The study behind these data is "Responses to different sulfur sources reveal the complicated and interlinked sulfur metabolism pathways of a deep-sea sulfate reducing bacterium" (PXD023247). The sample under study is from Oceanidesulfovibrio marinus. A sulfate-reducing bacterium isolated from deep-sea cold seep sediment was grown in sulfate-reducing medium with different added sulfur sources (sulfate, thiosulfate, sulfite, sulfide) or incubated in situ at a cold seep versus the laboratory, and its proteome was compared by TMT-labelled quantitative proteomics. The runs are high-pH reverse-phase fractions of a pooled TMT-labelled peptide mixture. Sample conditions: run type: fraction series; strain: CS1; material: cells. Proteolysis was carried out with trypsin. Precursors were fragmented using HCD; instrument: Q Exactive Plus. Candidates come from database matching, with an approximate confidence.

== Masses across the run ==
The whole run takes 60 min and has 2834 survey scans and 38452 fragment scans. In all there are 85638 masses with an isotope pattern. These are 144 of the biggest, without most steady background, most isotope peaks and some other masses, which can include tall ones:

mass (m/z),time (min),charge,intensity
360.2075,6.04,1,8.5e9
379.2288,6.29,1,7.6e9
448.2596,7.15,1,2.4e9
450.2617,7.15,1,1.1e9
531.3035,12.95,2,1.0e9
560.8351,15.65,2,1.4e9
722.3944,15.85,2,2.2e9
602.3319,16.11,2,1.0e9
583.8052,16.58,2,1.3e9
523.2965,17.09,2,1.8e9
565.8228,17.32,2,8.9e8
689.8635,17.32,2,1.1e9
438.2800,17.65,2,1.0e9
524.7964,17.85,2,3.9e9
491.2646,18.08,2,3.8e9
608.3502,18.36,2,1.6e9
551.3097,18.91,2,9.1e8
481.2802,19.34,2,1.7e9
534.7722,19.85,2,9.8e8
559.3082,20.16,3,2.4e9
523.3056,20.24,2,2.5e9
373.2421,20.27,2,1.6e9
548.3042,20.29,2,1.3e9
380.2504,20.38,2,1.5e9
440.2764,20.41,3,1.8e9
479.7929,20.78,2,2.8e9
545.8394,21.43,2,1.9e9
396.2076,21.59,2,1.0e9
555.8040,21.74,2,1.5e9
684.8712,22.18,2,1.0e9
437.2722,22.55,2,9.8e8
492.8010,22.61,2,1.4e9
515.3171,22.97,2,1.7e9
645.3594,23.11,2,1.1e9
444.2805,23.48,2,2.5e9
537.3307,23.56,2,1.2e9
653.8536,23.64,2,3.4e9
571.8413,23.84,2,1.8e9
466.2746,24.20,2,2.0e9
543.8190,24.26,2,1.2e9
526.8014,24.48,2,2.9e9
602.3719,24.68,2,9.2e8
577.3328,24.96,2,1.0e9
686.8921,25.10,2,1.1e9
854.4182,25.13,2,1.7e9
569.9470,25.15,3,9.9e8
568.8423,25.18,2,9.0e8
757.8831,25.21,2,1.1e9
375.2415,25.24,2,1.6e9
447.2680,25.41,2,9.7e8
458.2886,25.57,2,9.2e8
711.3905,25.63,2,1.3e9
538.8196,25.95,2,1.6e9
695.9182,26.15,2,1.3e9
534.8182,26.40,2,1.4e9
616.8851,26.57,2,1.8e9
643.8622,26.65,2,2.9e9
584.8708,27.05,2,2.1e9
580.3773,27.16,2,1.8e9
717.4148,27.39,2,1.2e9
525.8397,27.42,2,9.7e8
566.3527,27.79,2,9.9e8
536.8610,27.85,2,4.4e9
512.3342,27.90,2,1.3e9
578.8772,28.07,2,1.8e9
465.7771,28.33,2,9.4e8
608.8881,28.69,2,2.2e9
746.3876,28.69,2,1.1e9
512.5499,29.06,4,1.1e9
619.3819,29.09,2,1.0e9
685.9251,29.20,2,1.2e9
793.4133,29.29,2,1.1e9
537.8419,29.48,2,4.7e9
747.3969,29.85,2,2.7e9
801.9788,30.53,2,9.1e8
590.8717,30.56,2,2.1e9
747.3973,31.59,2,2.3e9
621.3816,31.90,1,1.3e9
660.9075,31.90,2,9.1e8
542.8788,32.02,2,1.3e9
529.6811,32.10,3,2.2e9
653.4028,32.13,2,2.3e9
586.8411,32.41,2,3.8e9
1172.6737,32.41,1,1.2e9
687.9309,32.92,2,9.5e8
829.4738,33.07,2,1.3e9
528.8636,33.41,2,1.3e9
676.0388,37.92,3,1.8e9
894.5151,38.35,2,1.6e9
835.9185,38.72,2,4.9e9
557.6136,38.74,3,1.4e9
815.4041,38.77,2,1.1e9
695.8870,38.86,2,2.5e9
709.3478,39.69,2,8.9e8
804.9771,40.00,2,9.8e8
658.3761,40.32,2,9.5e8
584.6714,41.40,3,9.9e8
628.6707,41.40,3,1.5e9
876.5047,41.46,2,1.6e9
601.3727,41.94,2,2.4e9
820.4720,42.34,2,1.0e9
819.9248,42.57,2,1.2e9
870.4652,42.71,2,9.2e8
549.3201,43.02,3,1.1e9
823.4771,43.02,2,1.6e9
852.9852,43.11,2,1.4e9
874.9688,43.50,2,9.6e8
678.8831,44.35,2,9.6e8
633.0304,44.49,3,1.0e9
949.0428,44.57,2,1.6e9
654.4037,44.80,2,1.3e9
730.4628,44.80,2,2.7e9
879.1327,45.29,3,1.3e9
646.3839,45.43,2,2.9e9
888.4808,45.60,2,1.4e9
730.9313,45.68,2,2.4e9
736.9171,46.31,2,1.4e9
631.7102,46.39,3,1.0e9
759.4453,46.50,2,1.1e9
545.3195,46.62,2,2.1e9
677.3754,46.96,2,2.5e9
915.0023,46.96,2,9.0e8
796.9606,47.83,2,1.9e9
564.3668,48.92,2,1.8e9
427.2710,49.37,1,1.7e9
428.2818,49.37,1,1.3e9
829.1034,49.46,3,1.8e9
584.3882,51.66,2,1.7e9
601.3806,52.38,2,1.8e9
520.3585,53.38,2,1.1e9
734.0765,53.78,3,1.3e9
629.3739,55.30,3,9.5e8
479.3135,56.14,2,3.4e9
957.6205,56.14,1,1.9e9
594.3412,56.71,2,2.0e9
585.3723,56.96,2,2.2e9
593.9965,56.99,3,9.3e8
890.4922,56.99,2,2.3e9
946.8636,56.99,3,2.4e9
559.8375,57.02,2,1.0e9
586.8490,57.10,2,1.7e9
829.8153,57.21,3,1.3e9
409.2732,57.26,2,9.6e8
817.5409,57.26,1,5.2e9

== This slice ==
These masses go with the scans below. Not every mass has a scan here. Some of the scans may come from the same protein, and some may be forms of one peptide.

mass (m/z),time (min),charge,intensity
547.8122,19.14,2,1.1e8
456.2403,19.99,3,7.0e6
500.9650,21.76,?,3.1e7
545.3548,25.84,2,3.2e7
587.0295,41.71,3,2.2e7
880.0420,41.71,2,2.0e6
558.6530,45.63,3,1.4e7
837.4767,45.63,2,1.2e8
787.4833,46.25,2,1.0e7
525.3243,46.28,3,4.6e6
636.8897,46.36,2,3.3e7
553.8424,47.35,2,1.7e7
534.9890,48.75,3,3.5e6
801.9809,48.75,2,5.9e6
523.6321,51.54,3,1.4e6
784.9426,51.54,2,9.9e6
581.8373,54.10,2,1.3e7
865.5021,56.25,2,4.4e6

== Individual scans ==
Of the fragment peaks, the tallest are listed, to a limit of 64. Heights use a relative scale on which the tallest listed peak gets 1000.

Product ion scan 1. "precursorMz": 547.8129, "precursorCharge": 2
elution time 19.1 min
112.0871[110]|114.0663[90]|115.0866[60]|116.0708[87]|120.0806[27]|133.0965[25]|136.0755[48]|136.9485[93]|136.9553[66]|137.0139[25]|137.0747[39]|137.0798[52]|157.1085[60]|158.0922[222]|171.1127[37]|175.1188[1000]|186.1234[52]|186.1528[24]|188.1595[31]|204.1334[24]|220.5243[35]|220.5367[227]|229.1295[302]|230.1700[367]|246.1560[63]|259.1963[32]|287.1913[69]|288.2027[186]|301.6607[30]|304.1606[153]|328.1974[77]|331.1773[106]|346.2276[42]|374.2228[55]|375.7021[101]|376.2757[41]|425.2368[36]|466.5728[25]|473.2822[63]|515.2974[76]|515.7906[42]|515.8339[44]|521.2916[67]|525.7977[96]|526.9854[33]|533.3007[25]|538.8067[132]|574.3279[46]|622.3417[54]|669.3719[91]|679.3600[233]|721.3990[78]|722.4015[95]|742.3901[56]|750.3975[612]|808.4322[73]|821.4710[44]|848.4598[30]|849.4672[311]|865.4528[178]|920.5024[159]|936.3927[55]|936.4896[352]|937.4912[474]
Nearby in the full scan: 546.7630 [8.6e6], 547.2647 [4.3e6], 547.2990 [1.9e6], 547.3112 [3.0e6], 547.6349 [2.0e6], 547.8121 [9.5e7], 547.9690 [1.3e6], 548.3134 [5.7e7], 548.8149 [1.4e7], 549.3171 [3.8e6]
Assignments: 175.1188: y1, 246.1560: y2, 473.2822: y5, 574.3279: y6, 721.3990: y7, 808.4322: y8, 287.1913: b1, 374.2228: b2, 521.2916: b3, 622.3417: b4, 679.3600: b5, 750.3975: b6, 849.4672: b7, 920.5024: b8, 157.1085: y1-H2O, 158.0922: y1-NH3, 229.1295: y2-NH3, 328.1974: y3-NH3, 259.1963: a1, 346.2276: a2, 722.4015: a6, 821.4710: a7, 538.8067: precursor-H2O++, 171.1127: internal-AV, 112.0871: immonium R-NH3, 120.0806: immonium F, 230.1700: intact tag
Candidate peptides: {"(tmt)-GSFTGAVAR": "near certain, 99%"}
Source protein: Sigma-54-dependent Fis family transcriptional regulator (DQK91_04285, A0A6P1ZKP6)

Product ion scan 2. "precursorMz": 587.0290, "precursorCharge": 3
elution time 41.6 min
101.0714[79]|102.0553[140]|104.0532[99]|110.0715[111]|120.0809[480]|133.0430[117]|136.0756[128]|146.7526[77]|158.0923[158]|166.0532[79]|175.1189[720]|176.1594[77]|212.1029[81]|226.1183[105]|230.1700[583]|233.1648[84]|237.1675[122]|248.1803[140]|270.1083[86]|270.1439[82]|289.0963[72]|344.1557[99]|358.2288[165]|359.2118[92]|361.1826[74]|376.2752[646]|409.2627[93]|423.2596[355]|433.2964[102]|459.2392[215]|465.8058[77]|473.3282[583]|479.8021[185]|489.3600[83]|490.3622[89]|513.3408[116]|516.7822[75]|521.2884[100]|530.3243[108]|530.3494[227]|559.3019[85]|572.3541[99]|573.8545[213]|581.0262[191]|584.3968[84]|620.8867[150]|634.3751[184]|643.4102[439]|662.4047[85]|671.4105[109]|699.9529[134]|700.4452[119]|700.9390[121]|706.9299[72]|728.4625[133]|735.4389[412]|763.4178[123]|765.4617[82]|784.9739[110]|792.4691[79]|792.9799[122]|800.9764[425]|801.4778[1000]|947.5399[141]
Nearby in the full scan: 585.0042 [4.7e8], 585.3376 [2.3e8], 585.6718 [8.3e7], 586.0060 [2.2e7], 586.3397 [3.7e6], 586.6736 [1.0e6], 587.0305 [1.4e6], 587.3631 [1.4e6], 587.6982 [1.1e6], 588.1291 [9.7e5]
Assignments: 175.1189: y1, 361.1826: y3, 801.4778: y7, 700.9390: y10++, 359.2118: b1, 423.2596: b3++, 479.8021: b4++, 530.3243: b5++, 643.4102: b7++, 699.9529: b8++, 728.4625: b9++, 792.9799: b10++, 158.0923: y1-NH3, 344.1557: y3-NH3, 581.0262: precursor-H2O+++, 102.0553: immonium E, 230.1700: intact tag
Candidate peptides: {"(tmt)-EK(tmt)EITLLLGER": "near certain, 99%"}
Source protein: Membrane-bound lysozyme-inhibitor of c-type lysozyme (DQK91_14765, A0A6P1ZE25)

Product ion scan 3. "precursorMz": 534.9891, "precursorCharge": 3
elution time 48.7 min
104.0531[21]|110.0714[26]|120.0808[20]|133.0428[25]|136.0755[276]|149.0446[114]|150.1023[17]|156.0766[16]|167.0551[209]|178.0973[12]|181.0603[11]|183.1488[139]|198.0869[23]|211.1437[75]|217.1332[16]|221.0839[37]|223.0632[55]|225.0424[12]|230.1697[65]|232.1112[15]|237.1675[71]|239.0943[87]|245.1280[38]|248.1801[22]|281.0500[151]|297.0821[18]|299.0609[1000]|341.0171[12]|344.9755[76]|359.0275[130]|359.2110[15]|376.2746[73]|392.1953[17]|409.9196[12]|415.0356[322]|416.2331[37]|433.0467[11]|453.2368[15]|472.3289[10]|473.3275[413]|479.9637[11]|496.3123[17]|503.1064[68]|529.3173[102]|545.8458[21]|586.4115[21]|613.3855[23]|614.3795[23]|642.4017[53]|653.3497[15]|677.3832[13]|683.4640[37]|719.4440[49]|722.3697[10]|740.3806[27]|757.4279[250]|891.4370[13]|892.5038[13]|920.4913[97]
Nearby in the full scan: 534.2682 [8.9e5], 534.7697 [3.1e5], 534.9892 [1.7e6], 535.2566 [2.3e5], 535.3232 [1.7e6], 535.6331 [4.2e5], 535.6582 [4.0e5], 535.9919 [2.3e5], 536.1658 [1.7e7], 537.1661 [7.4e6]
Assignments: 376.2746: y1, 473.3275: y2, 237.1675: y2++, 586.4115: y3, 683.4640: y4, 416.2331: b2, 529.3173: b3, 642.4017: b4, 757.4279: b5, 920.4913: b6, 136.0755: immonium Y, 230.1697: intact tag
Candidate peptides: {"(tmt)-ADLLDYPLPK(tmt)": "near certain, 99%"}
Source protein: Probable dual-specificity RNA methyltransferase RlmN (rlmN, A0A6P1ZKG7)

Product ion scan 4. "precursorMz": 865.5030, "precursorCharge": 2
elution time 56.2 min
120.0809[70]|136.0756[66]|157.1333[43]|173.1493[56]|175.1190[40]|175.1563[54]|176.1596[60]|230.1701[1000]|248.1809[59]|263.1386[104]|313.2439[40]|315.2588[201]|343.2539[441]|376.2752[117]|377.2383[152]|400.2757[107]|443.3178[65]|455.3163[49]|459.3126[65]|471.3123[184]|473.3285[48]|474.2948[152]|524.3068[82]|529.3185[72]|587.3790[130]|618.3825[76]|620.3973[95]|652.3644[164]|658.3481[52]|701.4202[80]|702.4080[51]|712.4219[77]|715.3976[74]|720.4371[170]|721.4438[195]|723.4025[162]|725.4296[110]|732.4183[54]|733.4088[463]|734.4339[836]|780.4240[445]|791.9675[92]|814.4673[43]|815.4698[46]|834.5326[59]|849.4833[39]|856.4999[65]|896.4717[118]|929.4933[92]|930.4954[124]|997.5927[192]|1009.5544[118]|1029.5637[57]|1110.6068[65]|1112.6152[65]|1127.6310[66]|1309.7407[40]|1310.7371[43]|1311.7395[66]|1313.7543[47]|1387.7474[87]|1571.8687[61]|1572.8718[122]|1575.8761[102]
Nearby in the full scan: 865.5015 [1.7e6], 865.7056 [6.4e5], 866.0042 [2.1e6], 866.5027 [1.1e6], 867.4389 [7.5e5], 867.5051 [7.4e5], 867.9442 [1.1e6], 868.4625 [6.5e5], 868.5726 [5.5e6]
Assignments: 263.1386: y2, 620.3973: y3, 721.4438: y4, 834.5326: y5, 997.5927: y6, 1112.6152: y7, 1387.7474: y10, 343.2539: b1, 400.2757: b2, 471.3123: b3, 618.3825: b4, 733.4088: b5, 896.4717: b6, 1009.5544: b7, 1110.6068: b8, 734.4339: b9++, 715.3976: b5-H2O, 725.4296: b9-H2O++, 315.2588: a1, 443.3178: a3, 856.4999: precursor-H2O++, 455.3163: internal-K(tmt)P, 459.3126: internal-TK(tmt), 120.0809: immonium F, 136.0756: immonium Y, 230.1701: intact tag
Candidate peptides: {"(tmt)-LGAFDYITK(tmt)PF": "near certain, 99%"}
Source protein: Sigma-54-dependent Fis family transcriptional regulator (DQK91_04285, A0A6P1ZKP6)

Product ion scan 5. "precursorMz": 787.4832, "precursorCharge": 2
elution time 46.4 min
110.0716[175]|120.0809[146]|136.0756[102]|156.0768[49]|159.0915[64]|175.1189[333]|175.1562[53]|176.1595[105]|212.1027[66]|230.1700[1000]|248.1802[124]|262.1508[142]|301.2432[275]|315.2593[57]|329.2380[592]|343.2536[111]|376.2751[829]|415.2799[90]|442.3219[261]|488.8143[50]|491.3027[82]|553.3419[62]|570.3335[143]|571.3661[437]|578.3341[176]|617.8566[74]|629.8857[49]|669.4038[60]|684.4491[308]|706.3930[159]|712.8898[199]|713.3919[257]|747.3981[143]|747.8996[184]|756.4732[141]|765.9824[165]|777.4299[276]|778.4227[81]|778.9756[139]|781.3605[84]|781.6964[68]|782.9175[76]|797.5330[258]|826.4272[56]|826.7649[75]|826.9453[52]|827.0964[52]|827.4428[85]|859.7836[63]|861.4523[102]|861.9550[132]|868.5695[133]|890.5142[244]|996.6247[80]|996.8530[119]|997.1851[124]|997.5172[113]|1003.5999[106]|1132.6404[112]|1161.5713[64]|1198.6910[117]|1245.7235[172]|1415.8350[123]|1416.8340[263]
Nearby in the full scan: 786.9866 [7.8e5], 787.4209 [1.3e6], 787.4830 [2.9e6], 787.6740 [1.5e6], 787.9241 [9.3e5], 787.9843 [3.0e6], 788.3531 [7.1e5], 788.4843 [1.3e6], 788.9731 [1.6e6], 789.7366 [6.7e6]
Assignments: 376.2751: y1, 491.3027: y2, 578.3341: y3, 706.3930: y4, 777.4299: y5, 890.5142: y6, 1003.5999: y7, 1132.6404: y8, 1245.7235: y9, 329.2380: b1, 442.3219: b2, 571.3661: b3, 684.4491: b4, 797.5330: b5, 868.5695: b6, 996.6247: b7, 1198.6910: b9, 301.2432: a1, 778.9756: precursor-NH3++, 230.1700: intact tag
Candidate peptides: {"(tmt)-VIEILAQSDK(tmt)": "near certain, 99%"}
Source protein: Dodecin domain-containing protein (E8L03_14895, A0ABX6NHM5)

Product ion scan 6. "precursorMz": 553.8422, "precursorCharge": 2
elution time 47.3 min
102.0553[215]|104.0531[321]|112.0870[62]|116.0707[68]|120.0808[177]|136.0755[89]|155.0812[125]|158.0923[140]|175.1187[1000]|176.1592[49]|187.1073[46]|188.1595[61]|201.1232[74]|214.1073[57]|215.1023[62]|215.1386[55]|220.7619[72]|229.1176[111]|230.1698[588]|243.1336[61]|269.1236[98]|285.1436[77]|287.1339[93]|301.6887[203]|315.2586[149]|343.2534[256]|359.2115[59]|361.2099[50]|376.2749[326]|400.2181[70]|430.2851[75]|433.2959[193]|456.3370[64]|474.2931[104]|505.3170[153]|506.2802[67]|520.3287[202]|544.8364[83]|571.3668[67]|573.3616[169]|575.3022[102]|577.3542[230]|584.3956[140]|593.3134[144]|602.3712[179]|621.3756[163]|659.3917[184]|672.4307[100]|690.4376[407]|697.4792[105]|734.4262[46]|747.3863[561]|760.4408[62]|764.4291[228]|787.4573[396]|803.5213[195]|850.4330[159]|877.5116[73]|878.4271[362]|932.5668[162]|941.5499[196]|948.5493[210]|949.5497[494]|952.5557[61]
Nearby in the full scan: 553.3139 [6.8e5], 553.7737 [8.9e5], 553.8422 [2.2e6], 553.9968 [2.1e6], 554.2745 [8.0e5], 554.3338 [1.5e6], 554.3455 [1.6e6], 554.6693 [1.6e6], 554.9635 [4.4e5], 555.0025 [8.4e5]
Assignments: 175.1187: y1, 764.4291: y6, 343.2534: b1, 430.2851: b2, 577.3542: b3, 690.4376: b4, 803.5213: b5, 932.5668: b6, 158.0923: y1-NH3, 287.1339: y2-NH3, 400.2181: y3-NH3, 659.3917: y5-H2O, 672.4307: b4-H2O, 315.2586: a1, 544.8364: precursor-H2O++, 102.0553: immonium E, 112.0870: immonium R-NH3, 120.0808: immonium F, 230.1698: intact tag
Candidate peptides: {"(tmt)-ISFLLER": "near certain, 99%"}
Source protein: Dodecin domain-containing protein (E8L03_14895, A0ABX6NHM5)
Probable second peptide in the scan: (tmt)-LIAGLEDVTSGK(tmt)/3 at m/z 554.33, with 376.2749: y1, 433.2959: y2, 456.3370: b2, 520.3287: y3, 584.3956: b4, 621.3756: y4, 697.4792: b5, 941.5499: b7

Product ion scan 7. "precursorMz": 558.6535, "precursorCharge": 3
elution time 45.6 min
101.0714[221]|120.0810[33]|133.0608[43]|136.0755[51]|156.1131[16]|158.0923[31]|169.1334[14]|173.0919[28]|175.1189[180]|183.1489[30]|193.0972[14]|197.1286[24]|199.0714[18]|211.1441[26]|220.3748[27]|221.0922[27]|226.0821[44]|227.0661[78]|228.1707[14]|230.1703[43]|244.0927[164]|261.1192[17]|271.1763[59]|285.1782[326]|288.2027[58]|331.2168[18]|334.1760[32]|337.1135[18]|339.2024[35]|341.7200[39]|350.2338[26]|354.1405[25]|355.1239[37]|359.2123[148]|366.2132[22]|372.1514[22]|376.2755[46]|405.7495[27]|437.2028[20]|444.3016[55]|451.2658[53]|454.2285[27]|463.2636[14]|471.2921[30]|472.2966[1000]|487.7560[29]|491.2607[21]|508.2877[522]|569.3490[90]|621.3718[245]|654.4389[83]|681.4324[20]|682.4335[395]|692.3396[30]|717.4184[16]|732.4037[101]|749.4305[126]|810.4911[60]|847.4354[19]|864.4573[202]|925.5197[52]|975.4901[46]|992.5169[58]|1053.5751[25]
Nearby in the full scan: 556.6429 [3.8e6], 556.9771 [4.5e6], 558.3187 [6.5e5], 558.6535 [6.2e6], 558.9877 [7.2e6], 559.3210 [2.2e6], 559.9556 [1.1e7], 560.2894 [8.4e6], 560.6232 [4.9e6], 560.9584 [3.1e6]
Assignments: 175.1189: y1, 288.2027: y2, 451.2658: y3, 508.2877: y4, 621.3718: y5, 749.4305: y6, 864.4573: y7, 992.5169: y8, 359.2123: b1, 472.2966: b2, 569.3490: b3, 682.4335: b4, 810.4911: b5, 925.5197: b6, 1053.5751: b7, 158.0923: y1-NH3, 271.1763: y2-NH3, 491.2607: y4-NH3, 732.4037: y6-NH3, 847.4354: y7-NH3, 975.4901: y8-NH3, 487.7560: y8-H2O++, 331.2168: a1, 444.3016: a2, 654.4389: a4, 183.1489: internal-LP-CO, 193.0972: internal-GY-CO, 211.1441: internal-LP, 221.0922: internal-GY, 244.0927: internal-QD, 334.1760: internal-LGY, 339.2024: internal-PLQ, 372.1514: internal-QDQ, 454.2285: internal-PLQD, 101.0714: immonium Q, 136.0755: immonium Y, 230.1703: intact tag
Candidate peptides: {"(tmt)-ELPLQDQLGYLR": "near certain, 99%"}
Source protein: Fumarate reductase iron-sulfur subunit (DQK91_19495, A0A6P1ZFC1)

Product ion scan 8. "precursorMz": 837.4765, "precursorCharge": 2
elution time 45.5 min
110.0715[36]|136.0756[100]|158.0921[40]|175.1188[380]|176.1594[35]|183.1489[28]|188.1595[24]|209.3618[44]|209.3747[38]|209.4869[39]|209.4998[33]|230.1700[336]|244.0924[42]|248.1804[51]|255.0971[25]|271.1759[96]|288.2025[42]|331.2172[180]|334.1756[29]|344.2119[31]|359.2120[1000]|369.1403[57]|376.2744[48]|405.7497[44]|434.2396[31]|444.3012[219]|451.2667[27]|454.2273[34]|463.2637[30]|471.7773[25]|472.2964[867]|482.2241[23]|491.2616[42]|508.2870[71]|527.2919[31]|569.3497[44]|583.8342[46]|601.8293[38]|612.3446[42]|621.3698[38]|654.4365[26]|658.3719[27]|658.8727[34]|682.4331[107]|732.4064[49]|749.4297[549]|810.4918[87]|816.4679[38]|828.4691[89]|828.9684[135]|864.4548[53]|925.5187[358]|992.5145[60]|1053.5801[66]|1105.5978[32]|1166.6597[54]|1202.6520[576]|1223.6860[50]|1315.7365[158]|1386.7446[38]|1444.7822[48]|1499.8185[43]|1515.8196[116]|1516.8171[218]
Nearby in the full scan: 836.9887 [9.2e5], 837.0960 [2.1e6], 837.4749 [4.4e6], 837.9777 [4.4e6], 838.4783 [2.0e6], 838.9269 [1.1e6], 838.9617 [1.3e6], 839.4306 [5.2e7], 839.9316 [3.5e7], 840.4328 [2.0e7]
Same neutral mass as scan 7, in a different charge state and at about the same time. Shared peaks include that scan's y1, y2, y3, y4, y5, y6, y7 and y8.
Assignments: 175.1188: y1, 288.2025: y2, 451.2667: y3, 508.2870: y4, 621.3698: y5, 749.4297: y6, 864.4548: y7, 992.5145: y8, 1105.5978: y9, 1202.6520: y10, 601.8293: y10++, 1315.7365: y11, 658.3719: y11++, 359.2120: b1, 472.2964: b2, 569.3497: b3, 682.4331: b4, 810.4918: b5, 925.5187: b6, 1053.5801: b7, 1166.6597: b8, 1223.6860: b9, 1386.7446: b10, 1499.8185: b11, 158.0921: y1-NH3, 271.1759: y2-NH3, 434.2396: y3-NH3, 491.2616: y4-NH3, 732.4064: y6-NH3, 331.2172: a1, 444.3012: a2, 654.4365: a4, 828.4691: precursor-H2O++, 828.9684: precursor-NH3++, 244.0924: internal-QD, 334.1756: internal-LGY, 454.2273: internal-PLQD, 136.0756: immonium Y, 230.1700: intact tag, 658.8727: y11++ 13C
Candidate peptides: {"(tmt)-ELPLQDQLGYLR": "near certain, 99%"}
Source protein: Fumarate reductase iron-sulfur subunit (DQK91_19495, A0A6P1ZFC1)

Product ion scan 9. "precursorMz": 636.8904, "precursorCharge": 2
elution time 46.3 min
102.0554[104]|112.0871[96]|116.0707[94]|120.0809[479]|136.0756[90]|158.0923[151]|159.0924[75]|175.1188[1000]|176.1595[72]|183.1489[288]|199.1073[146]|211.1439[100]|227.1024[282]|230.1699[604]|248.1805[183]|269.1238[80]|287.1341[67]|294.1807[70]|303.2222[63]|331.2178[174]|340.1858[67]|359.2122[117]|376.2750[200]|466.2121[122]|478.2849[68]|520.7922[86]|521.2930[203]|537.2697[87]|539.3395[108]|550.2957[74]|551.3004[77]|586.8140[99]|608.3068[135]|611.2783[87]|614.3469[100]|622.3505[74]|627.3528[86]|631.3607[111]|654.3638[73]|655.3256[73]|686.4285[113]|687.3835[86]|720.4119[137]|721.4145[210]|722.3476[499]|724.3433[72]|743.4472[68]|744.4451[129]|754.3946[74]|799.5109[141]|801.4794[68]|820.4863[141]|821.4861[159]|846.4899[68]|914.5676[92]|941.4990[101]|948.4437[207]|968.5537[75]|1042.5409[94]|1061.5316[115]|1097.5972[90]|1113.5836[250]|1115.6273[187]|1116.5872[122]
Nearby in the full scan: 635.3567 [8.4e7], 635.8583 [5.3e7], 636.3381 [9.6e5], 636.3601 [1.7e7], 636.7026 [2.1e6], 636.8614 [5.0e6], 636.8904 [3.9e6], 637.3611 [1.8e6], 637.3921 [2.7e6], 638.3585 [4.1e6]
Relative to scan 2, this peptide measures about 486.30 Da lighter. The peaks in common include scan 2's b1, y1 and y7.
Assignments: 175.1188: y1, 294.1807: y5++, 801.4794: y7, 914.5676: y8, 359.2122: b1, 686.4285: b4, 799.5109: b5, 158.0923: y1-NH3, 287.1341: y2-NH3, 331.2178: a1, 102.0554: immonium E, 112.0871: immonium R-NH3, 230.1699: intact tag
Candidate peptides: {"(tmt)-EITLLLGER": "near certain, 99%"}
Source protein: Membrane-bound lysozyme-inhibitor of c-type lysozyme (DQK91_14765, A0A6P1ZE25)

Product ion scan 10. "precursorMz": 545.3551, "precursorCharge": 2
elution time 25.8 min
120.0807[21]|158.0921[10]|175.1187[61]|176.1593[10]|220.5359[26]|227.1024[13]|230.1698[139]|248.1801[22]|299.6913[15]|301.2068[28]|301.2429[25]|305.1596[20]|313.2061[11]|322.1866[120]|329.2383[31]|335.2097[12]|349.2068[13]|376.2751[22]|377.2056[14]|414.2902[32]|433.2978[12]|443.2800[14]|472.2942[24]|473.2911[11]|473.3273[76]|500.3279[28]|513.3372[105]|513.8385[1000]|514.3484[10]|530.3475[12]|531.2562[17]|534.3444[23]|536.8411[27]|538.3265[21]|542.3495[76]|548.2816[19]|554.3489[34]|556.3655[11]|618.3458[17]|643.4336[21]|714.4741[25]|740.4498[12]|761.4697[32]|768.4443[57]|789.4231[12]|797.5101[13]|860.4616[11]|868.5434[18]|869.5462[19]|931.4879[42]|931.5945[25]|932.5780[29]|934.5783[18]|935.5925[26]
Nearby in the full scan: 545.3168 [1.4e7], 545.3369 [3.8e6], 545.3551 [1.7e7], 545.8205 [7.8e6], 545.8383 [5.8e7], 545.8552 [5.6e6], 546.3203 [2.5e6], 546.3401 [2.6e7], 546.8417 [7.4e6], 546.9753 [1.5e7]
Assignments: no assignments
Candidate peptides: no confident match

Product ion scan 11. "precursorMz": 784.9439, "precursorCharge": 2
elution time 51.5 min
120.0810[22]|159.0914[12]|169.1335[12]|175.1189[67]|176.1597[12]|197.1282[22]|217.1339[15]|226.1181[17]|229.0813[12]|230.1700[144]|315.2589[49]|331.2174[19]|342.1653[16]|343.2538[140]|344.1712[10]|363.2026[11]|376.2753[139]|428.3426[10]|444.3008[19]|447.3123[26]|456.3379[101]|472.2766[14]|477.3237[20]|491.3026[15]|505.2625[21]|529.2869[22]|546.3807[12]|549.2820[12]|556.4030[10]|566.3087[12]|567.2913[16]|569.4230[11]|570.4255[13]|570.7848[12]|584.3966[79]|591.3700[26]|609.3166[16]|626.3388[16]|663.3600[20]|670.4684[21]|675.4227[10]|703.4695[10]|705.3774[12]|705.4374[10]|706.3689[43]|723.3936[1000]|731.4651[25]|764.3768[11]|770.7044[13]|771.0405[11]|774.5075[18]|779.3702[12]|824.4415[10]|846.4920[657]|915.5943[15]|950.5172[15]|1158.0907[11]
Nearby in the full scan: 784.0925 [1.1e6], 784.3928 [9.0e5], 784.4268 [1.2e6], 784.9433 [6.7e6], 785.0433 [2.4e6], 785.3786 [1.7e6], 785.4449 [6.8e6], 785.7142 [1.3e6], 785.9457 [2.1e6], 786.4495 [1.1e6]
Assignments: 175.1189: y1, 529.2869: y4, 626.3388: y5, 723.3936: y6, 343.2538: b1, 456.3379: b2, 584.3966: b3, 731.4651: b4, 846.4920: b5, 344.1712: y2-NH3, 609.3166: y5-NH3, 706.3689: y6-NH3, 315.2589: a1, 428.3426: a2, 556.4030: a3, 703.4695: a4, 363.2026: internal-PPPA, 549.2820: internal-PPPAW, 120.0810: immonium F, 159.0914: immonium W, 230.1700: intact tag
Candidate peptides: {"(tmt)-LLQFDPPPAWR": "near certain, 99%"}
Source protein: Cell shape-determining protein MreC (mreC, A0ABX6NH33)

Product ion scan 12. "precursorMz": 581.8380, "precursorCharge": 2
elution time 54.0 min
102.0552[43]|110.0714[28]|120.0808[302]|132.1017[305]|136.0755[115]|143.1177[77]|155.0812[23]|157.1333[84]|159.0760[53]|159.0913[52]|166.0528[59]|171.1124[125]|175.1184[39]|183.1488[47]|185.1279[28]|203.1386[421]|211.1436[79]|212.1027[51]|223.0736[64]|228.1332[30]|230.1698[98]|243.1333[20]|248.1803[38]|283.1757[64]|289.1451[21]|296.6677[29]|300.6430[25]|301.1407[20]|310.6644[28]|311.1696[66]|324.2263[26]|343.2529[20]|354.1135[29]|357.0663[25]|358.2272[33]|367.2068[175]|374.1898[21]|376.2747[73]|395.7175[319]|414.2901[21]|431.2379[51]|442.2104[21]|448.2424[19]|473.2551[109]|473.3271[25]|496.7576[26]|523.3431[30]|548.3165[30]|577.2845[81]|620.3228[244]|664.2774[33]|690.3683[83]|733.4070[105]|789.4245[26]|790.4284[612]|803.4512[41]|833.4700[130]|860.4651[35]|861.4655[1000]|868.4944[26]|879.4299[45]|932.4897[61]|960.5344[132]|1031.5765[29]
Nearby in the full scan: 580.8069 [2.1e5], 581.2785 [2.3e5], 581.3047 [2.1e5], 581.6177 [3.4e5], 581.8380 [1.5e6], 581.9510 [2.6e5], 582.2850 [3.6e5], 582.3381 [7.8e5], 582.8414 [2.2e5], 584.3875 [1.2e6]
Assignments: 132.1017: y1, 203.1386: y2, 358.2272: b1, 473.2551: b2, 620.3228: b3, 733.4070: b4, 790.4284: b5, 861.4655: b6, 960.5344: b7, 1031.5765: b8, 185.1279: y2-H2O, 833.4700: a6, 143.1177: internal-LG-CO, 171.1124: internal-LG, 228.1332: internal-GAV, 120.0808: immonium F, 230.1698: intact tag
Candidate peptides: {"(tmt)-QDFLGAVAL": "near certain, 99%"}
Source protein: Fumarate reductase iron-sulfur subunit (DQK91_19495, A0A6P1ZFC1)

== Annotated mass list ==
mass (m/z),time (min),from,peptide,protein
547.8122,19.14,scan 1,(tmt)-GSFTGAVAR,Sigma-54-dependent Fis family transcriptional regulator (A0A6P1ZKP6)
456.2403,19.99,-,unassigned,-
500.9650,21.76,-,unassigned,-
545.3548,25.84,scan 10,unassigned,-
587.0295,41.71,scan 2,(tmt)-EK(tmt)EITLLLGER,Membrane-bound lysozyme-inhibitor of c-type lysozyme (A0A6P1ZE25)
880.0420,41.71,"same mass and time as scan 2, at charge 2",(tmt)-EK(tmt)EITLLLGER,Membrane-bound lysozyme-inhibitor of c-type lysozyme (A0A6P1ZE25)
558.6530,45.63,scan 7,(tmt)-ELPLQDQLGYLR,Fumarate reductase iron-sulfur subunit (A0A6P1ZFC1)
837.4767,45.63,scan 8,(tmt)-ELPLQDQLGYLR,Fumarate reductase iron-sulfur subunit (A0A6P1ZFC1)
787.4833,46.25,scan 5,(tmt)-VIEILAQSDK(tmt),Dodecin domain-containing protein (A0ABX6NHM5)
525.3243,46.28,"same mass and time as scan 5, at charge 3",(tmt)-VIEILAQSDK(tmt),Dodecin domain-containing protein (A0ABX6NHM5)
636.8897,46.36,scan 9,(tmt)-EITLLLGER,Membrane-bound lysozyme-inhibitor of c-type lysozyme (A0A6P1ZE25)
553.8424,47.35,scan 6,(tmt)-ISFLLER,Dodecin domain-containing protein (A0ABX6NHM5)
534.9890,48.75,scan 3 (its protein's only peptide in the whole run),(tmt)-ADLLDYPLPK(tmt),rlmN (rests on one peptide)
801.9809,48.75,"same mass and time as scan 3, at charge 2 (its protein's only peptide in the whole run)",(tmt)-ADLLDYPLPK(tmt),rlmN (rests on one peptide)
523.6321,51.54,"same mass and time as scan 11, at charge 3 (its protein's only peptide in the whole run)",(tmt)-LLQFDPPPAWR,mreC (rests on one peptide)
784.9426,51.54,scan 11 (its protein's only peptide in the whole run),(tmt)-LLQFDPPPAWR,mreC (rests on one peptide)
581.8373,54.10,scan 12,(tmt)-QDFLGAVAL,Fumarate reductase iron-sulfur subunit (A0A6P1ZFC1)
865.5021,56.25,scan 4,(tmt)-LGAFDYITK(tmt)PF,Sigma-54-dependent Fis family transcriptional regulator (A0A6P1ZKP6)

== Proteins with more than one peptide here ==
- Scans 1 and 4: 2 peptides of Sigma-54-dependent Fis family transcriptional regulator (DQK91_04285, A0A6P1ZKP6). These scans cover residues 95-105 and 218-226 of its 458 residues.
- Scans 2 and 9: 2 peptides of Membrane-bound lysozyme-inhibitor of c-type lysozyme (DQK91_14765, A0A6P1ZE25). These scans cover residues 112-122 of its 131 residues.
- Scans 5 and 6: 2 peptides of Dodecin domain-containing protein (E8L03_14895, A0ABX6NHM5). These scans cover residues 6-15 and 61-67 of its 67 residues.
- Scans 7, 8 and 12: 2 peptides of Fumarate reductase iron-sulfur subunit (DQK91_19495, A0A6P1ZFC1). These scans cover residues 167-175 and 220-231 of its 250 residues.